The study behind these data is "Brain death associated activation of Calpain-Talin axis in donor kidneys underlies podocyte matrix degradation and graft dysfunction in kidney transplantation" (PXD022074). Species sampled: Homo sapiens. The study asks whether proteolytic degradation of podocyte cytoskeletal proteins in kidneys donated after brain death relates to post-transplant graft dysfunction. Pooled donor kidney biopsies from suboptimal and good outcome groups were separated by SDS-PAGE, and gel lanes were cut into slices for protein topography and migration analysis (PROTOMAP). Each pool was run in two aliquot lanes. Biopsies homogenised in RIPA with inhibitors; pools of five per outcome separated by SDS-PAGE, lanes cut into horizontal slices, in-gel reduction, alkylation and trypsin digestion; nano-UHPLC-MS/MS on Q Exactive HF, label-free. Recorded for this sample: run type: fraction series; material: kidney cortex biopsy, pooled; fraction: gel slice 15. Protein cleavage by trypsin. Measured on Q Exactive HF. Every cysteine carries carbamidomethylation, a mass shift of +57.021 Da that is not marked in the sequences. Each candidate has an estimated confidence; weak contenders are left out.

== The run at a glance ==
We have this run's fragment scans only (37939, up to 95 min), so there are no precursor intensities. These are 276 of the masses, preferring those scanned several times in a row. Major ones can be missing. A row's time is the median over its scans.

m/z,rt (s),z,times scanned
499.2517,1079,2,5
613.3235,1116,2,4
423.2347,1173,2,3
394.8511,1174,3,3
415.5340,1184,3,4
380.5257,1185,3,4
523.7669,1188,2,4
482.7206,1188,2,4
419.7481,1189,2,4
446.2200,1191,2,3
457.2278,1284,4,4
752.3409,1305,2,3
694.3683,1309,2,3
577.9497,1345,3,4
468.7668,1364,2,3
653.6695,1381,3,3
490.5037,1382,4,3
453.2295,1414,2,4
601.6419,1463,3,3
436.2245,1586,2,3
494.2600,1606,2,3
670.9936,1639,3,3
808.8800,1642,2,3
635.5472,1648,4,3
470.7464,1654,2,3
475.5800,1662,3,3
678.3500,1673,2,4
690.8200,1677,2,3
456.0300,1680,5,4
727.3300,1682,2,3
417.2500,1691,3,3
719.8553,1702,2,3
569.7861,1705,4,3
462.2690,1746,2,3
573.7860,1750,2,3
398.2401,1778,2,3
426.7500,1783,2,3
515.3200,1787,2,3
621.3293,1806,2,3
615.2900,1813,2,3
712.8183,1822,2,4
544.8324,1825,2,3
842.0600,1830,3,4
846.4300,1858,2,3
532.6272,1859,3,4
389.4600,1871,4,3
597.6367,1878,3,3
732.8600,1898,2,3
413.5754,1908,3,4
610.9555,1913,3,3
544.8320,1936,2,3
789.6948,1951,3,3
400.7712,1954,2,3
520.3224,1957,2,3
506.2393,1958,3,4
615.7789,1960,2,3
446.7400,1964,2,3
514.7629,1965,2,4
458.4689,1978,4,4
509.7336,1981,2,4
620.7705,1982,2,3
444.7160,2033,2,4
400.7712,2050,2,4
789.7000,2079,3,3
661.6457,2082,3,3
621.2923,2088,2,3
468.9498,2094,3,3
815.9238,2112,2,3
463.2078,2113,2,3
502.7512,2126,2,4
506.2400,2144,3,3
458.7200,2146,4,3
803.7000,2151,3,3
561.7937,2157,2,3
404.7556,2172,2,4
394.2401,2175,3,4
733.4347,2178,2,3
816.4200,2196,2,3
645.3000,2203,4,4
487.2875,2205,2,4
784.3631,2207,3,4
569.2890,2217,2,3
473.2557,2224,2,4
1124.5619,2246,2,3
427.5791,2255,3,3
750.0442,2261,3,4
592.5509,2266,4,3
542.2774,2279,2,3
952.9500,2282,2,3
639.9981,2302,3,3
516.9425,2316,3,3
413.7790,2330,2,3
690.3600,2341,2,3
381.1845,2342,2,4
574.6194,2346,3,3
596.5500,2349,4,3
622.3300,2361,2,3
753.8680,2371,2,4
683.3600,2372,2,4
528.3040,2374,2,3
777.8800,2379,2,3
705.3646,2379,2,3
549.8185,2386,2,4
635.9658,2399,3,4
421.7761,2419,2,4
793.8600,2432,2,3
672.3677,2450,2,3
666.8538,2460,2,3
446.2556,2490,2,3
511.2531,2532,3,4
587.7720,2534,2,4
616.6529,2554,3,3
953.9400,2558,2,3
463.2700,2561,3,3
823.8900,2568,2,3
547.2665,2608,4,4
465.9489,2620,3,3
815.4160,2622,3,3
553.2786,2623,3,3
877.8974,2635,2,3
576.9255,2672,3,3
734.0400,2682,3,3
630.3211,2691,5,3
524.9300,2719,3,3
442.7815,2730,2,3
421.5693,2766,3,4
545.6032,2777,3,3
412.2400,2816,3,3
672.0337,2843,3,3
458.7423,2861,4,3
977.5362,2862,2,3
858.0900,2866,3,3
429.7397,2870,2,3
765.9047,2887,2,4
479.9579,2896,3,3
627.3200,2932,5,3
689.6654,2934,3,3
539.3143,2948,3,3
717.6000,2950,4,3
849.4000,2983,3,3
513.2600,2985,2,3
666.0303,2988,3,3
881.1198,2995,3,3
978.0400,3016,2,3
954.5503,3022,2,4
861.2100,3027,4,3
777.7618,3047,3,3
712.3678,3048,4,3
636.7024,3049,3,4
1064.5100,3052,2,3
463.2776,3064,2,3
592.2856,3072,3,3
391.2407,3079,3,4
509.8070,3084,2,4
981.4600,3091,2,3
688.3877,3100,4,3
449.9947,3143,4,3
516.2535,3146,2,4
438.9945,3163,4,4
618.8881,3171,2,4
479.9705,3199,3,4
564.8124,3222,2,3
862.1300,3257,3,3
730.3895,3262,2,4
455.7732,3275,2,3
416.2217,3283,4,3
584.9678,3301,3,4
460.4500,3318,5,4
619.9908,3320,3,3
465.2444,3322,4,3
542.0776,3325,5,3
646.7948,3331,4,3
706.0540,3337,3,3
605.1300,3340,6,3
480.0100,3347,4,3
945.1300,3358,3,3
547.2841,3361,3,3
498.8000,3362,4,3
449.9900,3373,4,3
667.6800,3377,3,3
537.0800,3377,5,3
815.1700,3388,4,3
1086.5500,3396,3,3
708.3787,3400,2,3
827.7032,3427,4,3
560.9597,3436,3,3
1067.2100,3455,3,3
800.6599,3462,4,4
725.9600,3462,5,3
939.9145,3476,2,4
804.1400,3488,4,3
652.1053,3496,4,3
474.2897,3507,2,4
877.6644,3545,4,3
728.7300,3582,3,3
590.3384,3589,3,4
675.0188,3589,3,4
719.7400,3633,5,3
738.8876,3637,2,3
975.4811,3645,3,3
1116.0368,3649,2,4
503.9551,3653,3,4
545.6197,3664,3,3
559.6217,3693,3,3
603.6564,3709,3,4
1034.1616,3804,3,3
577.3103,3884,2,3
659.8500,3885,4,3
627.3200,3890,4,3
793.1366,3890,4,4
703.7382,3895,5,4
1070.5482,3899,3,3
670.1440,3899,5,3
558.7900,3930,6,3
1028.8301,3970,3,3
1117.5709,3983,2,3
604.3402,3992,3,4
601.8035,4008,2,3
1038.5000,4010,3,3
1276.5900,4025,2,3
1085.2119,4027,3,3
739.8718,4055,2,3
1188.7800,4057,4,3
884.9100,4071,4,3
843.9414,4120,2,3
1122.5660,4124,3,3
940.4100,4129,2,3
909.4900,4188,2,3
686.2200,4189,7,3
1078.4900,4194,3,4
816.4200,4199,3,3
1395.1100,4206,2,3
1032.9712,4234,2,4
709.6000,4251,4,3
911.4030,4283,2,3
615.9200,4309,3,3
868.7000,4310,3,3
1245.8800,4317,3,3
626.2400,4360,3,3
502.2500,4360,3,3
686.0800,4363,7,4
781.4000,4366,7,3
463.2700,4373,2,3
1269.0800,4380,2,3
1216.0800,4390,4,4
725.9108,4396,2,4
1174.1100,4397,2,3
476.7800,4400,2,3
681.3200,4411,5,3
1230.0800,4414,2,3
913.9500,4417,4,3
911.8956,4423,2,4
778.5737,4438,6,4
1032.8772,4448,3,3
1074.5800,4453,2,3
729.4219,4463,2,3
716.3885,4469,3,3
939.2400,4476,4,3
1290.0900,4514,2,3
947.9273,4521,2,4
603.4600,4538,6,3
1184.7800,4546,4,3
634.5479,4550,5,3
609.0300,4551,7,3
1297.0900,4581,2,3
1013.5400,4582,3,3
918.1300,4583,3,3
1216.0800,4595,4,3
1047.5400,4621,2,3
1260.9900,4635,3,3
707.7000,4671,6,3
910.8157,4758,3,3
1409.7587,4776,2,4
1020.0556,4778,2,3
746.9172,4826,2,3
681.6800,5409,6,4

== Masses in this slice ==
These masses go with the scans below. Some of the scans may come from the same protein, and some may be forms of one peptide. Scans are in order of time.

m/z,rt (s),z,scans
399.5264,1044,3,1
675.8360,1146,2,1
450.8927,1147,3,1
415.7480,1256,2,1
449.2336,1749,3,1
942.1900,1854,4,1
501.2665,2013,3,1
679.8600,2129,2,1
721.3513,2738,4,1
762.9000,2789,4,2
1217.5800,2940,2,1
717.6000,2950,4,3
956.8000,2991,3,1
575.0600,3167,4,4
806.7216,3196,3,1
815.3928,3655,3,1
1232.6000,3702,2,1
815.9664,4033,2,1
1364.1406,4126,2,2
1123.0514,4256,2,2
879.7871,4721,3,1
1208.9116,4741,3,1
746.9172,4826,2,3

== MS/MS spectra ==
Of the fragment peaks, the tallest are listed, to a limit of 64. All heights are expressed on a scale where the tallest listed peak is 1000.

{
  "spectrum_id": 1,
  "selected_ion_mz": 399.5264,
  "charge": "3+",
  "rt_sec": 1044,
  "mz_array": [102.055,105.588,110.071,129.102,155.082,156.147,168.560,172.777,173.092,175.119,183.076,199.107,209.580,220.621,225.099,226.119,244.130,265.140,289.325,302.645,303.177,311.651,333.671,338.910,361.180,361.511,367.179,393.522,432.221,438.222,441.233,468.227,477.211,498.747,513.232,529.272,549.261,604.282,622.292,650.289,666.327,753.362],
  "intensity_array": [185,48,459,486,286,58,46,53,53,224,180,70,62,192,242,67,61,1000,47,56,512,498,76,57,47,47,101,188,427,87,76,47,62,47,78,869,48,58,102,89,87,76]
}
Ion assignments: 265.140: y4++, 529.272: y4, 303.177: y2, 110.071: Imm-H, 432.221: y3, 225.099: internal SH, 175.119: y1, 393.522: precursor-H2O+++, 102.055: a1, 183.076: b2-H2O, 650.289: b6-H2O, 666.327: y5, 513.232: b5-H2O, 441.233: y7++, 753.362: y6, 333.671: y5++, 244.130: internal DK, 173.092: a2, 498.747: y8++
Candidate: EADKSHPEQR
Certainty: very strong, 99%
Also possible: nothing close
Protein: Na(+)/H(+) exchange regulatory cofactor NHE-RF1 (NHERF1, O14745)

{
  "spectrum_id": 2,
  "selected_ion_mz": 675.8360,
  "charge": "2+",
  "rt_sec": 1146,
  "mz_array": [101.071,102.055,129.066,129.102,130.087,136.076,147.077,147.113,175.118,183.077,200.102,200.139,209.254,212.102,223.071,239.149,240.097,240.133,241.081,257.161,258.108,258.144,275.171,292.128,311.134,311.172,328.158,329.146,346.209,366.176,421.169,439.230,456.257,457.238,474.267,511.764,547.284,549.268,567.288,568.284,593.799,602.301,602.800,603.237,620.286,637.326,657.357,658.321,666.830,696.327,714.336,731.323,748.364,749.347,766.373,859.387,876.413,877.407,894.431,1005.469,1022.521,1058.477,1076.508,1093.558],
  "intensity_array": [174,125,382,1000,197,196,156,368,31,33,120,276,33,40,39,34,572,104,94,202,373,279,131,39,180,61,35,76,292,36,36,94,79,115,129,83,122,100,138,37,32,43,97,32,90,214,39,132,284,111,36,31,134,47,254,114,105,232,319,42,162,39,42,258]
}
Ion assignments: 129.102: y1-H2O, 240.097: b2-H2O, 258.108: b2, 147.113: y1, 894.431: y7, 346.209: y3, 666.830: precursor-H2O++, 258.144: y2-NH3, 200.139: internal AK, 1093.558: y9, 766.373: y6, 877.407: b7, 637.326: y5, 257.161: y2-H2O, 130.087: y1-NH3, 136.076: Imm-Y, 311.134: b3-H2O, 101.071: Imm-Q, 1022.521: y8, 567.288: b5-H2O, 748.364: y6-H2O, 275.171: y2, 474.267: y4, 102.055: a1, 547.284: y9++, 200.102: internal QA, 457.238: b4, 859.387: b7-H2O, 696.327: b6-H2O, 876.413: y7-H2O, 549.268: internal KQEY, 602.800: y10-NH3++, 241.081: b2-NH3, 439.230: b4-H2O, 511.764: y8++, 456.257: y4-H2O, 329.146: b3, 749.347: y6-NH3, 602.301: y10-H2O++, 1076.508: b9, 1005.469: b8, 292.128: internal YQ, 1058.477: b9-H2O, 714.336: b6, 421.169: internal QEY, 328.158: internal QAQ
Candidate: EQAKQEYQAQK
Certainty: very strong, 99%
Also possible: nothing close
Protein: Small ribosomal subunit protein mS27 (MRPS27, Q92552)

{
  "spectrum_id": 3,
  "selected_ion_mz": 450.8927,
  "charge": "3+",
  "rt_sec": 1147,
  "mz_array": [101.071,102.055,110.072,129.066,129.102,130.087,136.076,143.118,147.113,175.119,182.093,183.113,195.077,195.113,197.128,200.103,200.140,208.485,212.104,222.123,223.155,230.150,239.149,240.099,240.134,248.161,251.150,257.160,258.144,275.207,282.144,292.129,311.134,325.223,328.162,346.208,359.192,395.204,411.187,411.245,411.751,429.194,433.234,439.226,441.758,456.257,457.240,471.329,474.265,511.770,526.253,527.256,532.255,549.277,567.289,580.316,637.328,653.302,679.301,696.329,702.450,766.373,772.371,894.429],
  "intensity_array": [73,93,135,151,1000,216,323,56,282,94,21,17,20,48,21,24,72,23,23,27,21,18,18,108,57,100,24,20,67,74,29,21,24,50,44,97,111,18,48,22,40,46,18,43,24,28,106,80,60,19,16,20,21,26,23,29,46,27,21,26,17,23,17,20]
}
The same neutral mass as scan 2, at another charge and at about the same time. Shared peaks include scan 2's b4, y1, y3, y4, y5, y6, y7 and y8++.
Ion assignments: 129.102: y1-H2O, 136.076: Imm-Y, 147.113: y1, 130.087: y1-NH3, 240.099: b2-H2O, 457.240: b4, 346.208: y3, 102.055: a1, 101.071: Imm-Q, 258.144: y2-NH3, 474.265: y4, 637.328: y5, 328.162: internal QAQ, 439.226: b4-H2O, 456.257: y4-H2O, 696.329: b6-H2O, 311.134: b3-H2O, 766.373: y6, 567.289: b5-H2O, 894.429: y7, 257.160: y2-H2O, 511.770: y8++
Candidate: EQAKQEYQAQK
Certainty: very strong, 99%
Also possible: nothing close
Protein: Small ribosomal subunit protein mS27 (MRPS27, Q92552)

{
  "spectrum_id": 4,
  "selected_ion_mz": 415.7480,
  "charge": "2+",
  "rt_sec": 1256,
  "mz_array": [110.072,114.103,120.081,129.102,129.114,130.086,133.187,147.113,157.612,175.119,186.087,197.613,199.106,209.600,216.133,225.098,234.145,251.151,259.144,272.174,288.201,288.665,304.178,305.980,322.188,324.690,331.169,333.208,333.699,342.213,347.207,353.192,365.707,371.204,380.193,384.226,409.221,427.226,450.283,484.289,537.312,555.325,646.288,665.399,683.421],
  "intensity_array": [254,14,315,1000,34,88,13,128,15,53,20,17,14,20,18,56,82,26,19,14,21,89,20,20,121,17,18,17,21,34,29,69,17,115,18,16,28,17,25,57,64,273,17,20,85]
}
Ion assignments: 129.102: y1-H2O, 120.081: Imm-F, 555.325: y5, 110.072: Imm-H, 147.113: y1, 322.188: internal ALH, 371.204: y3, 130.086: y1-NH3, 683.421: y6, 234.145: y2, 353.192: y3-H2O, 537.312: y5-H2O, 484.289: y4, 225.098: internal HS, 342.213: y6++, 347.207: b3, 409.221: internal ALHS, 251.151: internal LH, 450.283: internal KALH, 333.699: y6-NH3++, 259.144: b2-NH3, 216.133: y2-H2O, 333.208: y6-H2O++
Candidate: FKALHSK
Certainty: very strong, 99%
Also possible: nothing close
Protein: Small ribosomal subunit protein mS27 (MRPS27, Q92552)

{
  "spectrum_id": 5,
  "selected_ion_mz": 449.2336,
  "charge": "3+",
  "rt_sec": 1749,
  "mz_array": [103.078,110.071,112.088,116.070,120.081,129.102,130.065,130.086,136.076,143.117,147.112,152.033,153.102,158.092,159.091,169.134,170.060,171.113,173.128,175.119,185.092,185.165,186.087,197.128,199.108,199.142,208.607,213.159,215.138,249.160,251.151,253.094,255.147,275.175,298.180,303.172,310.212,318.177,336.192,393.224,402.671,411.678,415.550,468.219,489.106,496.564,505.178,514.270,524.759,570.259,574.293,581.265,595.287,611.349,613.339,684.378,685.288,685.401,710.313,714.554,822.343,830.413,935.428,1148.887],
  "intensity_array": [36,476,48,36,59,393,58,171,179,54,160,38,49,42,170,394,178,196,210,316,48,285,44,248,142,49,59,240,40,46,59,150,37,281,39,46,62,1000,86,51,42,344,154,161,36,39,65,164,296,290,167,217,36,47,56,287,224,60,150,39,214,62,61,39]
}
Ion assignments: 318.177: y2, 110.071: Imm-H, 169.134: internal PV-CO, 411.678: y6++, 175.119: y1, 524.759: y8++, 570.259: y4, 185.165: internal VL-CO, 197.128: internal PV, 213.159: internal VL, 685.288: y5, 822.343: y6, 171.113: a2, 574.293: y9++, 468.219: y7++, 415.550: y10+++, 253.094: internal HD, 199.108: b2, 505.178: internal HDHD, 310.212: internal PVL, 935.428: y7, 251.151: internal LH, 112.088: Imm-R-NH3, 158.092: y1-NH3, 402.671: y6-H2O++, 298.180: b3
Candidate: TPVLLHDHDE(me)R
Certainty: strong, 90%
Also possible: nothing close
Protein: Aminoacylase-1 (ACY1, Q03154)

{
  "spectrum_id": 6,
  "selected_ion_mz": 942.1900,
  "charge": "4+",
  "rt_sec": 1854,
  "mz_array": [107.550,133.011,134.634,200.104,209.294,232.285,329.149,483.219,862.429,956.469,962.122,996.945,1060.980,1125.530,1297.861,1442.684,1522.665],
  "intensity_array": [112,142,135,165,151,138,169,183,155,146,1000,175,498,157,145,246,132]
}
Ion assignments: 962.122: y27+++, 1060.980: y19++, 1442.684: y27++, 483.219: internal PGQAE, 996.945: y17++, 329.149: b3, 200.104: b2
Candidate: AQEAPGQAEPPAAAEVQGAGNENEPREADKSHPEQR
Certainty: weak, 60%
Also possible: nothing close
Protein: Na(+)/H(+) exchange regulatory cofactor NHE-RF1 (NHERF1, O14745), if the peptide is right

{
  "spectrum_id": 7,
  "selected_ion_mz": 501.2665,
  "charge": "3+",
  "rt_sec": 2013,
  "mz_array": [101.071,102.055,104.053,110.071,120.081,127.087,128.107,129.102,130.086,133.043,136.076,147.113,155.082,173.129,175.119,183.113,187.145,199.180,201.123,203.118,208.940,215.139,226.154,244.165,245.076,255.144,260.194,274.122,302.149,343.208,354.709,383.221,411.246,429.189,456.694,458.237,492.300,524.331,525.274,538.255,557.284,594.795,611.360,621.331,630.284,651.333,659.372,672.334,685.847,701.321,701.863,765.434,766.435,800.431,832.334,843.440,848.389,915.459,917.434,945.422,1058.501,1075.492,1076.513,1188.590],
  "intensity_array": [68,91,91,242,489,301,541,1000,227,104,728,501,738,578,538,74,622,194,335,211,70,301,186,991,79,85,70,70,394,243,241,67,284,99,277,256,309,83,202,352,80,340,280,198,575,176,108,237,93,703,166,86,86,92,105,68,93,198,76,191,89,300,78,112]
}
Ion assignments: 129.102: y1-H2O, 244.165: y2, 173.129: a2, 147.113: y1, 120.081: Imm-F, 538.255: y9++, 594.795: y10++, 201.123: b2, 1075.492: y9, 458.237: y8++, 110.071: Imm-H, 672.334: y6, 130.086: y1-NH3, 525.274: y5, 915.459: y8, 226.154: y2-H2O, 651.333: y11++, 701.863: y12++, 1188.590: y10, 133.043: Imm-C(cam), 429.189: internal FSGH, 800.431: y7, 183.113: b2-H2O
Candidate: VTILCDKFSGHPK
Certainty: very strong, 99%
Also possible: nothing close
Protein: Polyadenylate-binding protein 2 (PABPN1, Q86U42) (or a close relative)
Probably mixed in: QEYDEAGPSIVHR, charge 3, m/z 500.91; its peaks: 175.119: y1, 411.246: y3, 524.331: y4, 611.360: y5, 765.434: y7

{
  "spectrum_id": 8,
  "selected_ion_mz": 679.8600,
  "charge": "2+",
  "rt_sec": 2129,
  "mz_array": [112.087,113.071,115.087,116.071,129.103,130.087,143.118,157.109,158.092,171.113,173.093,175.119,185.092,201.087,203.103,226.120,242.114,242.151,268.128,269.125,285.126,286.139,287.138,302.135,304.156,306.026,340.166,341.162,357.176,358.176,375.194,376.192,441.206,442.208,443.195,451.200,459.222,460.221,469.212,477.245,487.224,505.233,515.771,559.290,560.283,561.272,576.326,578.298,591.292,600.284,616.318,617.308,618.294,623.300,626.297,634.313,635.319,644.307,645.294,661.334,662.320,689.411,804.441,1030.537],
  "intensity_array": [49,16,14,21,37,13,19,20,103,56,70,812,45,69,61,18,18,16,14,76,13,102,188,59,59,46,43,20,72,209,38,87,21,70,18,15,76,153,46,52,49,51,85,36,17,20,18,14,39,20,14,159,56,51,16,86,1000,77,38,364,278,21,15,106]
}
Ion assignments: 175.119: y1, 1030.537: y8, 158.092: y1-NH3, 515.771: y8++, 171.113: b2, 112.087: Imm-R-NH3, 559.290: y9++, 689.411: y5, 157.109: y1-H2O, 143.118: a2, 576.326: y4, 242.151: b3, 804.441: y6
Candidate: VAASPEDIKLCR
Certainty: very strong, 99%
Also possible: nothing close
Protein: Small ribosomal subunit protein mS27 (MRPS27, Q92552)

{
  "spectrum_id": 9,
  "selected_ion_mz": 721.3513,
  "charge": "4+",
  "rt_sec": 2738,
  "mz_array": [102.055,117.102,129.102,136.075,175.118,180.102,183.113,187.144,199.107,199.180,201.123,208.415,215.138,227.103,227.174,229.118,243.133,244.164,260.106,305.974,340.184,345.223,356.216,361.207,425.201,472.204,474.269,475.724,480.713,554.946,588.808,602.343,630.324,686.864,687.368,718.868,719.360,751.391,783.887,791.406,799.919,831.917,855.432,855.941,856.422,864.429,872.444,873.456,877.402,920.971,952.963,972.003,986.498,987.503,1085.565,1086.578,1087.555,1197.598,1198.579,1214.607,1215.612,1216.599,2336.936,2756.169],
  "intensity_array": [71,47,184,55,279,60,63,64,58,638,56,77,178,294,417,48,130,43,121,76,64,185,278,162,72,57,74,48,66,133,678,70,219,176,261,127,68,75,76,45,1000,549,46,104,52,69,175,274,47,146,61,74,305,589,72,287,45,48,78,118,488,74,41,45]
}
Ion assignments: 799.919: y14-CH4SO++, 588.808: y10++, 831.917: y14++, 175.118: y1, 687.368: y12-CH4SO++ isotope, 686.864: y12-CH4SO++, 361.207: y5++, 554.946: y14+++, 718.868: y12++, 260.106: b2, 102.055: Imm-E, 480.713: b8-H2O++, 340.184: internal LEP, 136.075: Imm-Y
Candidate: VCKDM(ox)NLTLEPEIM(ox)PAATDNRYIR
Certainty: strong, 90%
Also possible: nothing close
Protein: Aminoacylase-1 (ACY1, Q03154)
Probably mixed in: LIEVNGQNVEGLR, charge 2, m/z 720.89; its peaks: 227.174: b2, 345.223: y3, 356.216: b3, 474.269: y4, 986.498: y9, 1085.565: y10, 1214.607: y11

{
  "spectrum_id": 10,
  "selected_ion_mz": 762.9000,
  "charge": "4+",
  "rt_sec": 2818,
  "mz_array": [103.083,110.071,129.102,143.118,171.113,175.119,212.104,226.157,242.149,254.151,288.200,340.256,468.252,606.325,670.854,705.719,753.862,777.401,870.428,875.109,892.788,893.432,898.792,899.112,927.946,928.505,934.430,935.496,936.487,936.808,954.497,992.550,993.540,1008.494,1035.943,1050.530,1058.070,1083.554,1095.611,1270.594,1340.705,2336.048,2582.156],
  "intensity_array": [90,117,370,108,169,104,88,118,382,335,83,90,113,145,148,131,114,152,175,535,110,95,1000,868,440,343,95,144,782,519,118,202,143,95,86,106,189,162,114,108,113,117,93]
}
Ion assignments: 898.792: y24+++, 936.487: y25+++, 875.109: y23+++, 927.946: y16++, 242.149: b3, 870.428: y15++, 171.113: internal GL, 1083.554: y9, 777.401: y13++, 670.854: y11++, 606.325: y10++, 954.497: y8, 110.071: Imm-H, 1095.611: b11, 1340.705: y11, 143.118: internal GL-CO, 175.119: y1
Candidate: AGLLAGDRLVEVN(deam)GENVEKETHQQVVSR
Certainty: strong, 85%
Also possible: nothing close
Protein: Na(+)/H(+) exchange regulatory cofactor NHE-RF1 (NHERF1, O14745)

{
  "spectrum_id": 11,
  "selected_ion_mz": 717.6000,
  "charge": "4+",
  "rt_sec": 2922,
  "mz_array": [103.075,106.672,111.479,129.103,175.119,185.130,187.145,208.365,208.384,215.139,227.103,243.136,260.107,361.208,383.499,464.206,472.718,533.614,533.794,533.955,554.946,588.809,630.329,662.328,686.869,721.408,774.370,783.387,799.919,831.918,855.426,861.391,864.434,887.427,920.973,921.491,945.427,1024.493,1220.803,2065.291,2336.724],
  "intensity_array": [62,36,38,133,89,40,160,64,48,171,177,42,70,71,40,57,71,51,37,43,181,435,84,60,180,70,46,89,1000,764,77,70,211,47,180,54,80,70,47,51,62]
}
Ion assignments: 799.919: y14-CH4SO++, 831.918: y14++, 588.809: y10++, 554.946: y14+++, 783.387: y13++, 175.119: y1, 630.329: y11-CH4SO++, 945.427: b8-NH3, 361.208: y5++, 472.718: b8-H2O++, 721.408: y5, 260.107: b2, 861.391: b7, 662.328: y11++, 887.427: y15-H2O++
Candidate: VCKDMNLTLEPEIM(ox)PAATDNRYIR isolated at M+1
Certainty: moderate, 75%
Also possible: VCKDMN(deam)LTLEPEIM(ox)PAATDNRYIR [very weak, 15%]
Either deamidation, or the instrument picked a heavier isotope.
Protein: Aminoacylase-1 (ACY1, Q03154)

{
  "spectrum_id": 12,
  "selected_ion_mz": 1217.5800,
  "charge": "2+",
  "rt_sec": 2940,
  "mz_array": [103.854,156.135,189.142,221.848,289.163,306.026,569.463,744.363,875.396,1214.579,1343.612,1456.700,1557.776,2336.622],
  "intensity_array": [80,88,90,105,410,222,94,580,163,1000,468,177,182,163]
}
Ion assignments: 1214.579: y11, 744.363: y7, 1343.612: y12, 289.163: y2, 1557.776: y14, 1456.700: y13, 875.396: y8
Candidate: VCKDM(ox)NLTLEPEIMPAATDNR
Certainty: strong, 90%
Also possible: nothing close
Protein: Aminoacylase-1 (ACY1, Q03154)

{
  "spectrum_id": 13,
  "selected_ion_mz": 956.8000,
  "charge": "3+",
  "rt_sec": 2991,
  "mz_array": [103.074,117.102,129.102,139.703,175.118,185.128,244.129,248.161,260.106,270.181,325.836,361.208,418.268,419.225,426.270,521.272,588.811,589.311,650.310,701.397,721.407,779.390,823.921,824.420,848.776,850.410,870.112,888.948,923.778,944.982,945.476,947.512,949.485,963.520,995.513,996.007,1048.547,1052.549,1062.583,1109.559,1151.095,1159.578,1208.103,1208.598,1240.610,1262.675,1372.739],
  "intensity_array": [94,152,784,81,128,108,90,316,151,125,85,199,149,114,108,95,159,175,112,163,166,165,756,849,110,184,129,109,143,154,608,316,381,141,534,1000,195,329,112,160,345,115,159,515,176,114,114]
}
Ion assignments: 996.007: y17++ isotope, 824.420: y14++ isotope, 823.921: y14++, 945.476: y16++ isotope, 995.513: y17++, 361.208: y5++, 589.311: y10++ isotope, 721.407: y5, 1109.559: y19++, 588.811: y10++, 944.982: y16++, 260.106: b2, 175.118: y1, 1159.578: y10-NH3, 244.129: internal AAT
Candidate: VCKDM(ox)N(deam)LTLEPEIMPAATDNRYIR isolated at M+1
Certainty: moderate, 80%
Also possible: VCKDM(ox)NLTLEPEIMPAATDNRYIR isolated at M+2 [very weak, 10%]
Either deamidation, or the instrument picked a heavier isotope.
Protein: Aminoacylase-1 (ACY1, Q03154)

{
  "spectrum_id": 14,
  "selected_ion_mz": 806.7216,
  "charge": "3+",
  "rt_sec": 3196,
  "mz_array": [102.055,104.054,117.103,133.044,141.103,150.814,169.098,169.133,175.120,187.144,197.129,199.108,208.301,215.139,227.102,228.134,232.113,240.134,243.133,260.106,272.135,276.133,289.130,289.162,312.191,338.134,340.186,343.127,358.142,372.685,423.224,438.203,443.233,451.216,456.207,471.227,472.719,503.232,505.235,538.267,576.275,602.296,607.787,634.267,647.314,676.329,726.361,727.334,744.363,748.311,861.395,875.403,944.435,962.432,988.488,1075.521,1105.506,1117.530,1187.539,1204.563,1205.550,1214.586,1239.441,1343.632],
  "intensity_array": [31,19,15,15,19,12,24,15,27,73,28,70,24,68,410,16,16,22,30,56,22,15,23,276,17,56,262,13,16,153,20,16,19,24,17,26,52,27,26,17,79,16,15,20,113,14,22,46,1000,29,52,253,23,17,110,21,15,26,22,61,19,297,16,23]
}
Compared with scan 12, the neutral mass is about 16.00 Da lighter. Shared peaks include scan 12's y2, y7, y8, y11 and y12.
Ion assignments: 744.363: y7, 227.102: internal EP, 1214.586: y11, 289.162: y2, 340.186: internal LEP, 875.403: y8, 372.685: y7++, 647.314: y6, 988.488: y9, 576.275: y5, 187.144: internal LT-CO, 199.108: internal EP-CO, 215.139: internal LT, 1204.563: b10, 260.106: b2, 861.395: b7, 472.719: b8-H2O++, 727.334: y7-NH3, 102.055: Imm-E, 243.133: internal LE, 748.311: b6, 197.129: internal LT-H2O, 503.232: b4, 175.120: y1, 1117.530: y10, 471.227: internal PEIM, 505.235: y4, 169.098: internal PA, 944.435: b8-H2O, 1343.632: y12, 289.130: internal CK, 726.361: y7-H2O, 1187.539: b10-NH3, 272.135: y2-NH3, 240.134: internal PAA, 1075.521: b9, 634.267: b5, 141.103: internal PA-CO, 104.054: Imm-M, 538.267: b9++, 456.207: internal PAATD, 962.432: b8, 438.203: y8++, 228.134: internal NL, 232.113: a2, 133.044: Imm-C(cam), 607.787: y11++
Candidate: VCKDMNLTLEPEIMPAATDNR
Certainty: very strong, 99%
Also possible: nothing close
Protein: Aminoacylase-1 (ACY1, Q03154)

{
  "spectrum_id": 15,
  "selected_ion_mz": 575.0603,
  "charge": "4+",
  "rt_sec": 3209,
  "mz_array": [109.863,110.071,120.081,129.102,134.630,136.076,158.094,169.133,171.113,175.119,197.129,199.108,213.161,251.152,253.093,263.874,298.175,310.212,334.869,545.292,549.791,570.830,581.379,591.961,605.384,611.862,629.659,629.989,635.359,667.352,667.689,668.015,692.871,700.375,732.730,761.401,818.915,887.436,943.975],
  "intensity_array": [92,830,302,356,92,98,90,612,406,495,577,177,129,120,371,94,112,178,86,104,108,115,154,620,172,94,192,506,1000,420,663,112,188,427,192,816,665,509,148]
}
Compared with scan 5, this peptide measures about 951.53 Da heavier. Recurring here: that scan's b2, b3 and y1. Moved by the same mass, divided by the ion's charge: scan 5's y6++ to 887.436 (y14++ here), y7++ to 943.975 (y15++ here), y10+++ to 732.730 (y18+++ here).
Ion assignments: 635.359: y10++, 110.071: Imm-H, 761.401: y12++, 818.915: y13++, 667.689: y16+++ isotope, 591.961: y14+++, 169.133: internal PV-CO, 197.129: internal PV, 887.436: y14++, 175.119: y1, 700.375: y17+++, 667.352: y16+++, 171.113: a2, 253.093: internal HD, 120.081: Imm-F, 629.659: y15+++, 732.730: y18+++, 692.871: y11++, 310.212: internal PVL, 199.108: b2, 605.384: y5, 943.975: y15++, 213.161: internal VL, 251.152: internal LH, 570.830: y9++, 298.175: b3, 158.094: y1-NH3
Candidate: TPVLLHDHDERLHEAVFLR
Certainty: very strong, 99%
Also possible: nothing close
Protein: Aminoacylase-1 (ACY1, Q03154)

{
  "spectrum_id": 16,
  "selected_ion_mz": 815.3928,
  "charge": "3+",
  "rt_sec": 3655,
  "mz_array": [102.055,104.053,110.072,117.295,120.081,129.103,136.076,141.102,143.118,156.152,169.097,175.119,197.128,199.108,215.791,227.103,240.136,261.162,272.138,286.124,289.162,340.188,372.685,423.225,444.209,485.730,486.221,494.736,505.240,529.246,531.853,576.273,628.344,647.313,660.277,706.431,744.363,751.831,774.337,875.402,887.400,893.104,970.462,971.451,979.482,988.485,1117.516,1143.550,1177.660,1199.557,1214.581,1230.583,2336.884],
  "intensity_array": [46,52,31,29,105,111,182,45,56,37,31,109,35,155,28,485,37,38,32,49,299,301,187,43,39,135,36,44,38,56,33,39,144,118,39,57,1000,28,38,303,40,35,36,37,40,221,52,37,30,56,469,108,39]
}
Against scan 14, the neutral mass is about 26.01 Da heavier. Shared peaks include scan 14's y5, y6, y7, y7++, y8, y9, y10 and y11. Moved by the same mass: scan 14's b2 to 286.124, b4 to 529.246, b5 to 660.277, b6 to 774.337, b7 to 887.400.
Ion assignments: 744.363: y7, 227.103: internal EP, 1214.581: y11, 875.402: y8, 340.188: internal LEP, 289.162: y2, 988.485: y9, 372.685: y7++, 199.108: internal EP-CO, 485.730: b8-H2O++, 647.313: y6, 175.119: y1, 1230.583: b10, 529.246: b4, 1117.516: y10, 104.053: Imm-M, 286.124: b2, 102.055: Imm-E, 141.102: internal PA-CO, 494.736: b8++, 887.400: b7, 444.209: b7++, 660.277: b5, 576.273: y5, 774.337: b6, 505.240: y4, 971.451: b8-NH3, 240.136: internal PAA, 486.221: b8-NH3++, 970.462: b17++, 272.138: y2-NH3, 169.097: internal PA
Candidate: (+26)-VCKDMNLTLEPEIMPAATDNR
Certainty: strong, 90%
Also possible: nothing close
Protein: Aminoacylase-1 (ACY1, Q03154)

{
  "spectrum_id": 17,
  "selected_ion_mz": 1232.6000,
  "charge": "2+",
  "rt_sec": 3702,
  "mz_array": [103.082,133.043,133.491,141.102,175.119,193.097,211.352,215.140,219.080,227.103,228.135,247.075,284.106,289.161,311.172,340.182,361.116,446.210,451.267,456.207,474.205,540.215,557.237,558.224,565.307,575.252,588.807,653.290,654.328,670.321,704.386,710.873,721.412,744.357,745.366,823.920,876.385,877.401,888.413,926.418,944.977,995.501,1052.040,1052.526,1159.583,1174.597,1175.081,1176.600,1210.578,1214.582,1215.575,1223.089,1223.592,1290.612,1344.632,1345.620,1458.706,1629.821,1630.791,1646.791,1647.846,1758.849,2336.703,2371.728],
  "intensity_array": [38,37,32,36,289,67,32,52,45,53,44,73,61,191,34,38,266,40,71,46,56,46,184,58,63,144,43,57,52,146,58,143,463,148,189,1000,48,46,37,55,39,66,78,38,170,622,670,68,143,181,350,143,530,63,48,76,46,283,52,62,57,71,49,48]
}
Ion assignments: 823.920: y14++, 1174.597: y20++, 1223.592: precursor-NH3++, 721.412: y5, 175.119: y1, 1629.821: y14-NH3, 361.116: b3, 557.237: b5-H2O, 1159.583: y10-NH3, 670.321: b6-H2O, 575.252: b5, 710.873: y12++, 1223.089: precursor-H2O++, 1052.040: y18++, 247.075: b2, 1758.849: y15-NH3, 451.267: y3, 1176.600: y10, 995.501: y17++, 1290.612: y11-NH3, 704.386: y5-NH3, 558.224: b5-NH3, 474.205: b4, 227.103: internal EP, 215.140: internal LT, 654.328: y11++, 456.207: internal PAATD, 219.080: a2, 228.135: internal NL, 588.807: y10++, 446.210: a4, 944.977: y16++
Candidate: DMNLTLEPEIMPAATDNRYIR isolated at M+1
Certainty: very strong, 99%
Also possible: nothing close
Protein: Aminoacylase-1 (ACY1, Q03154)

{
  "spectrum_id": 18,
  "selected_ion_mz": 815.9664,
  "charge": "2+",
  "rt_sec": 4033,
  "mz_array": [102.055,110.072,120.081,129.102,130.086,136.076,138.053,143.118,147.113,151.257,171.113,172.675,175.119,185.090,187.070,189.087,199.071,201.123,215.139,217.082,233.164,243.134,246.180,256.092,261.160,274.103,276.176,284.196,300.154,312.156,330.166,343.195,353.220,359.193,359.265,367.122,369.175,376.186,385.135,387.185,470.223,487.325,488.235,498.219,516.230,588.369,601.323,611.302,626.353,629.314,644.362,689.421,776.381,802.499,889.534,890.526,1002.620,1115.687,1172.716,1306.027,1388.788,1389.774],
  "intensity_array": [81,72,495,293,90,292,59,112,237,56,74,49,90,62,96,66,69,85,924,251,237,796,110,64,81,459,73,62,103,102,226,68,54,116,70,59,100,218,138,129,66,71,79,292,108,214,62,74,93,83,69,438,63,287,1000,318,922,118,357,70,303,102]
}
Ion assignments: 889.534: y8, 215.139: a2, 1002.620: y9, 243.134: b2, 274.103: internal SEG, 689.421: y6, 1172.716: y11, 1388.788: y13, 129.102: y1-H2O, 498.219: b5-H2O, 802.499: y7, 217.082: internal ES, 147.113: y1, 330.166: b3, 588.369: y5, 387.185: internal SEGL, 143.118: internal GL-CO, 246.180: y2, 516.230: b5, 300.154: internal EGL, 312.156: b3-H2O, 187.070: internal EG, 130.086: y1-NH3, 201.123: internal LS, 629.314: b6, 102.055: Imm-E, 488.235: a5, 611.302: b6-H2O, 171.113: internal GL, 487.325: y4, 359.265: y3, 199.071: internal ES-H2O, 343.195: internal TQL, 189.087: internal ES-CO, 256.092: internal SEG-H2O, 284.196: internal GLL
Candidate: IESEGLLSLTTQLVK
Certainty: very strong, 99%
Also possible: nothing close
Protein: Small ribosomal subunit protein mS27 (MRPS27, Q92552)

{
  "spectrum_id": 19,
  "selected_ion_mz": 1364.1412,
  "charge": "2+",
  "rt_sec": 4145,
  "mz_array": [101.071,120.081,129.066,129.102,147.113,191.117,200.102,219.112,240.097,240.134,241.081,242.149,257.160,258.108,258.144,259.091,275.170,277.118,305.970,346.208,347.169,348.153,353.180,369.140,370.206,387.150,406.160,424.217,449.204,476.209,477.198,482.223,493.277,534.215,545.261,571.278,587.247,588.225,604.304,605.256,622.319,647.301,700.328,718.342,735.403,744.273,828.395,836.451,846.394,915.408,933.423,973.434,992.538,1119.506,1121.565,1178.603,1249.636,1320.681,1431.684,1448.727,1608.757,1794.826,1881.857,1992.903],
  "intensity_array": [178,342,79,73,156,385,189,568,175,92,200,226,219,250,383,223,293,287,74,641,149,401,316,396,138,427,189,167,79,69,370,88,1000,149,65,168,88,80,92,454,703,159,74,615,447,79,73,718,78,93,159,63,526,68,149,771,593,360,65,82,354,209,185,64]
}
Ion assignments: 493.277: y4, 1178.603: y11, 836.451: y7, 622.319: y5, 346.208: y3, 718.342: b6, 1249.636: y12, 219.112: b2, 992.538: y9, 605.256: b5, 735.403: y6, 387.150: internal EEQ, 348.153: b3, 369.140: internal EEQ-H2O, 191.117: a2, 258.144: y2-NH3, 477.198: b4, 1320.681: y13, 1608.757: y15, 120.081: Imm-F, 275.170: y2, 277.118: internal FE, 258.108: internal EQ, 242.149: internal QL, 259.091: internal EE, 257.160: y2-H2O, 1794.826: y16, 241.081: internal EE-H2O, 200.102: internal QA, 406.160: internal FEE, 1881.857: y17, 101.071: Imm-Q, 240.097: internal EQ-H2O, 933.423: b8, 147.113: y1, 1121.565: y10, 534.215: internal FEEQ, 347.169: internal FAQ, 370.206: internal QLQ, 915.408: b8-H2O, 604.304: y5-H2O, 587.247: b5-H2O, 1448.727: y14, 588.225: b5-NH3, 129.066: internal AG, 449.204: a4, 846.394: b7, 700.328: b6-H2O, 828.395: b7-H2O, 129.102: y1-H2O, 476.209: internal EFAQ, 1119.506: b9, 1431.684: y14-NH3, 1992.903: b18
Candidate: AFEEQLQSWCQAAGEGVTLEFAQK
Certainty: very strong, 99%
Also possible: nothing close
Protein: Aminoacylase-1 (ACY1, Q03154)

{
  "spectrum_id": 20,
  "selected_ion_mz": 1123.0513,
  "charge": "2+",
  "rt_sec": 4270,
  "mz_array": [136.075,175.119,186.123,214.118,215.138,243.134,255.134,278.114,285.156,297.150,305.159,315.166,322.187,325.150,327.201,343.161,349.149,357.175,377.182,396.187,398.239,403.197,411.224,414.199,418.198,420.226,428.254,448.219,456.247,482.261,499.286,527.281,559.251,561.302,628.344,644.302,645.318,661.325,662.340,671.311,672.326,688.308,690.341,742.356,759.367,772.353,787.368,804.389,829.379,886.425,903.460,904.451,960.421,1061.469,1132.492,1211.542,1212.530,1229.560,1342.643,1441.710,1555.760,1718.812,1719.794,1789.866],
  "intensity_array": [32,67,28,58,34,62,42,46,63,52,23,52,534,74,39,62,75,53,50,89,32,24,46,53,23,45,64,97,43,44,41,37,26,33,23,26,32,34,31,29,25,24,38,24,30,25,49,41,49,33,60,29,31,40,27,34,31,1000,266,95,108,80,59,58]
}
Ion assignments: 1229.560: y11, 322.187: y2, 1342.643: y12, 1555.760: y14, 448.219: internal VAYN, 1441.710: y13, 1718.812: y15, 349.149: internal AYN, 175.119: y1, 285.156: internal GGVA, 243.134: b2, 343.161: internal EGGV, 903.460: b9, 1789.866: y16, 214.118: internal NV, 357.175: b4, 377.182: internal YNV, 787.368: b8-NH3, 829.379: y7, 278.114: internal YN, 456.247: b5, 804.389: b8, 499.286: a6, 1061.469: y9, 327.201: internal NVI, 690.341: b7, 527.281: b6, 215.138: a2, 1211.542: y11-H2O, 886.425: b9-NH3, 136.075: Imm-Y, 1212.530: y11-NH3, 960.421: y8, 671.311: y5, 186.123: internal NV-CO, 1132.492: y10, 559.251: internal PATMSA, 672.326: b7-H2O, 742.356: y6, 305.159: y2-NH3
Candidate: LEGGVAYNVIPATMSASFDFR
Certainty: very strong, 99%
Also possible: nothing close
Protein: Aminoacylase-1 (ACY1, Q03154)

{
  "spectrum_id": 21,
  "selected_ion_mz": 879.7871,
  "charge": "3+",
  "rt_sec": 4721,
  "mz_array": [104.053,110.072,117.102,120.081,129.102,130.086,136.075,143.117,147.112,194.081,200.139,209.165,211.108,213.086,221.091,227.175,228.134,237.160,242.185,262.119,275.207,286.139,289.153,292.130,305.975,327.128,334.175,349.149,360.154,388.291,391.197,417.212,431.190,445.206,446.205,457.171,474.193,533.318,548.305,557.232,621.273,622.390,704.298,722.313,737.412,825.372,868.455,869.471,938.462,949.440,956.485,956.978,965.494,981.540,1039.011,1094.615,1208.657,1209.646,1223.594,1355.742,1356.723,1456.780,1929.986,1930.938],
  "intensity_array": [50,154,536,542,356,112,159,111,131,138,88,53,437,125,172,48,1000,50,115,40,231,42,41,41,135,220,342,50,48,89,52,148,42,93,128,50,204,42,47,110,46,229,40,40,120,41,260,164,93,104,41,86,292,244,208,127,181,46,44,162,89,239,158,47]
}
Ion assignments: 228.134: b2, 120.081: Imm-F, 211.108: b2-NH3, 129.102: y1-H2O, 334.175: internal YGI, 965.494: y16++, 868.455: y7, 981.540: y8, 1456.780: y12, 275.207: y2, 622.390: y5, 327.128: internal PDN, 1039.011: y17++, 474.193: internal FPDN, 1208.657: y10, 221.091: internal YG, 1355.742: y11, 136.075: Imm-Y, 1929.986: y16, 147.112: y1, 1094.615: y9, 213.086: internal PD, 737.412: y6, 242.185: internal IK, 130.086: y1-NH3, 388.291: y3, 200.139: a2, 956.978: y16-NH3++, 391.197: b3, 104.053: Imm-M, 349.149: internal QYG, 227.175: internal LL, 360.154: internal FPD, 431.190: b4-NH3, 956.485: y16-H2O++, 292.130: internal QY, 262.119: internal NF, 722.313: internal PDNFTF
Candidate: VQYGIFPDNFTFNLLMDSFIKK
Certainty: very strong, 99%
Also possible: nothing close
Protein: Small ribosomal subunit protein mS27 (MRPS27, Q92552)

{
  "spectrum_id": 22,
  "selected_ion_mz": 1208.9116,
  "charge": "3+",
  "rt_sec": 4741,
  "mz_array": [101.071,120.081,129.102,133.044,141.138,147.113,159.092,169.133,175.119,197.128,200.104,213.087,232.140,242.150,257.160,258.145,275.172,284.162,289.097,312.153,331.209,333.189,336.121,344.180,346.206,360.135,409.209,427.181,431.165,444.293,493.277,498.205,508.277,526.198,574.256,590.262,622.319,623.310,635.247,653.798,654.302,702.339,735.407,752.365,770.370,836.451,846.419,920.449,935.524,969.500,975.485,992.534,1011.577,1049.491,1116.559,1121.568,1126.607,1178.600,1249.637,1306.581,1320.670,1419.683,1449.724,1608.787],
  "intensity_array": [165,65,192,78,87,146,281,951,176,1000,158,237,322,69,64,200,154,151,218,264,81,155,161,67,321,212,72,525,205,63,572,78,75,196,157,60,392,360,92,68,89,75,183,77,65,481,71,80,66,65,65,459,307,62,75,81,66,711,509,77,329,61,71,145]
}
Compared with scan 19, this peptide measures about 897.45 Da heavier. Shared peaks include that scan's y6, y7, y9, y10, y11, y12, y13 and y15. Moved by the same mass: that scan's b2 to 1116.559 (b10 here).
Ion assignments: 197.128: b2, 169.133: a2, 1178.600: y11, 493.277: y4, 427.181: internal PDVD, 1249.637: y12, 836.451: y7, 992.534: y9, 622.319: y5, 623.310: b6, 1320.670: y13, 346.206: y3, 159.092: Imm-W, 312.153: internal PDV, 213.087: internal PD, 289.097: internal CQ, 360.135: internal CQA, 258.145: y2-NH3, 129.102: y1-H2O, 735.407: y6, 101.071: Imm-Q, 200.104: internal QA, 275.172: y2, 147.113: y1, 1608.787: y15, 1121.568: y10, 133.044: Imm-C(cam), 752.365: b7-H2O, 508.277: b5, 1116.559: b10, 409.209: b4, 242.150: internal QL, 344.180: internal TLE, 935.524: y8, 120.081: Imm-F, 770.370: b7, 969.500: b9, 257.160: y2-H2O, 1419.683: y25-NH3++
Candidate: (+26)-VAPDVDFKAFEEQLQSWCQAAGEGVTLEFAQK
Certainty: strong, 90%
Also possible: nothing close
Protein: Aminoacylase-1 (ACY1, Q03154)

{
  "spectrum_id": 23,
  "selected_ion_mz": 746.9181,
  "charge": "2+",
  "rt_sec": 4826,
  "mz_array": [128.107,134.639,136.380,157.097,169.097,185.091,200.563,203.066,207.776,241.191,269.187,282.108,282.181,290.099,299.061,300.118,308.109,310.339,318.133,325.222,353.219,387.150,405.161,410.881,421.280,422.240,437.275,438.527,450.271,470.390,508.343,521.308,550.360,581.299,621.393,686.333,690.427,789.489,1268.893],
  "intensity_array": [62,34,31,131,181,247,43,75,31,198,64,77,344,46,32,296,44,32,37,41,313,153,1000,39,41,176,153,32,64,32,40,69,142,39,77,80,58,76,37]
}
Ion assignments: 405.161: y4, 282.181: internal LPA, 353.219: internal PALA, 300.118: internal PSD, 185.091: internal PS, 241.191: a2, 169.097: internal PA, 437.275: b4, 387.150: y4-H2O, 550.360: b5, 157.097: internal PS-CO, 686.333: y7, 282.108: internal PSD-H2O, 621.393: b6, 789.489: b8-H2O, 203.066: y2-H2O, 269.187: b2, 128.107: a1, 690.427: b7-H2O, 290.099: y3-H2O, 308.109: y3
Candidate: (ac)-LLPALASVPALPSDS
Certainty: strong, 90%
Also possible: nothing close
Protein: Aminoacylase-1 (ACY1, Q03154)

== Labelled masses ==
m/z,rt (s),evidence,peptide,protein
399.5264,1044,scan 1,EADKSHPEQR,NHERF1
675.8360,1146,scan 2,EQAKQEYQAQK,MRPS27
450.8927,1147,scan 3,EQAKQEYQAQK,MRPS27
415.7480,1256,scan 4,FKALHSK,MRPS27
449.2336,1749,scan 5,TPVLLHDHDE(me)R,ACY1
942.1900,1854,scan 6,AQEAPGQAEPPAAAEVQGAGNENEPREADKSHPEQR (uncertain),"NHERF1, if the peptide is right"
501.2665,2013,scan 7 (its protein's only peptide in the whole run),VTILCDKFSGHPK,PABPN1 (or a close relative) (rests on one peptide)
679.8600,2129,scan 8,VAASPEDIKLCR,MRPS27
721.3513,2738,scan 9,VCKDM(ox)NLTLEPEIM(ox)PAATDNRYIR,ACY1
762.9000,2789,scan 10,AGLLAGDRLVEVN(deam)GENVEKETHQQVVSR,NHERF1
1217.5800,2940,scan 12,VCKDM(ox)NLTLEPEIMPAATDNR,ACY1
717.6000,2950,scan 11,VCKDMNLTLEPEIM(ox)PAATDNRYIR isolated at M+1 (uncertain),ACY1
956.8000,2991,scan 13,VCKDM(ox)N(deam)LTLEPEIMPAATDNRYIR isolated at M+1 (uncertain),ACY1
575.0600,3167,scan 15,TPVLLHDHDERLHEAVFLR,ACY1
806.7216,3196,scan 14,VCKDMNLTLEPEIMPAATDNR,ACY1
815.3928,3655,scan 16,(+26)-VCKDMNLTLEPEIMPAATDNR,ACY1
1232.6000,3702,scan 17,DMNLTLEPEIMPAATDNRYIR isolated at M+1,ACY1
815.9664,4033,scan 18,IESEGLLSLTTQLVK,MRPS27
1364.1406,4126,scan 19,AFEEQLQSWCQAAGEGVTLEFAQK,ACY1
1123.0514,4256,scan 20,LEGGVAYNVIPATMSASFDFR,ACY1
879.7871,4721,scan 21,VQYGIFPDNFTFNLLMDSFIKK,MRPS27
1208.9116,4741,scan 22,(+26)-VAPDVDFKAFEEQLQSWCQAAGEGVTLEFAQK,ACY1
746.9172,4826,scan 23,(ac)-LLPALASVPALPSDS,ACY1

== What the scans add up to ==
- Scans 1 and 10: 2 peptides of Na(+)/H(+) exchange regulatory cofactor NHE-RF1 (NHERF1, O14745). These scans cover residues 51-78 and 139-148 of its 358 residues. Scan 6 may belong here too.
- Scans 2, 3, 4, 8, 18 and 21: 5 peptides of Small ribosomal subunit protein mS27 (MRPS27, Q92552). These scans cover residues 133-154, 266-277, 334-340, 347-361 and 398-408 of its 414 residues.
- Scans 5, 9, 11, 12, 13, 14, 15, 16, 17, 19, 20, 22 and 23: 9 peptides of Aminoacylase-1 (ACY1, Q03154). These scans cover residues 256-308, 330-353, 368-386 and 394-408 of its 408 residues.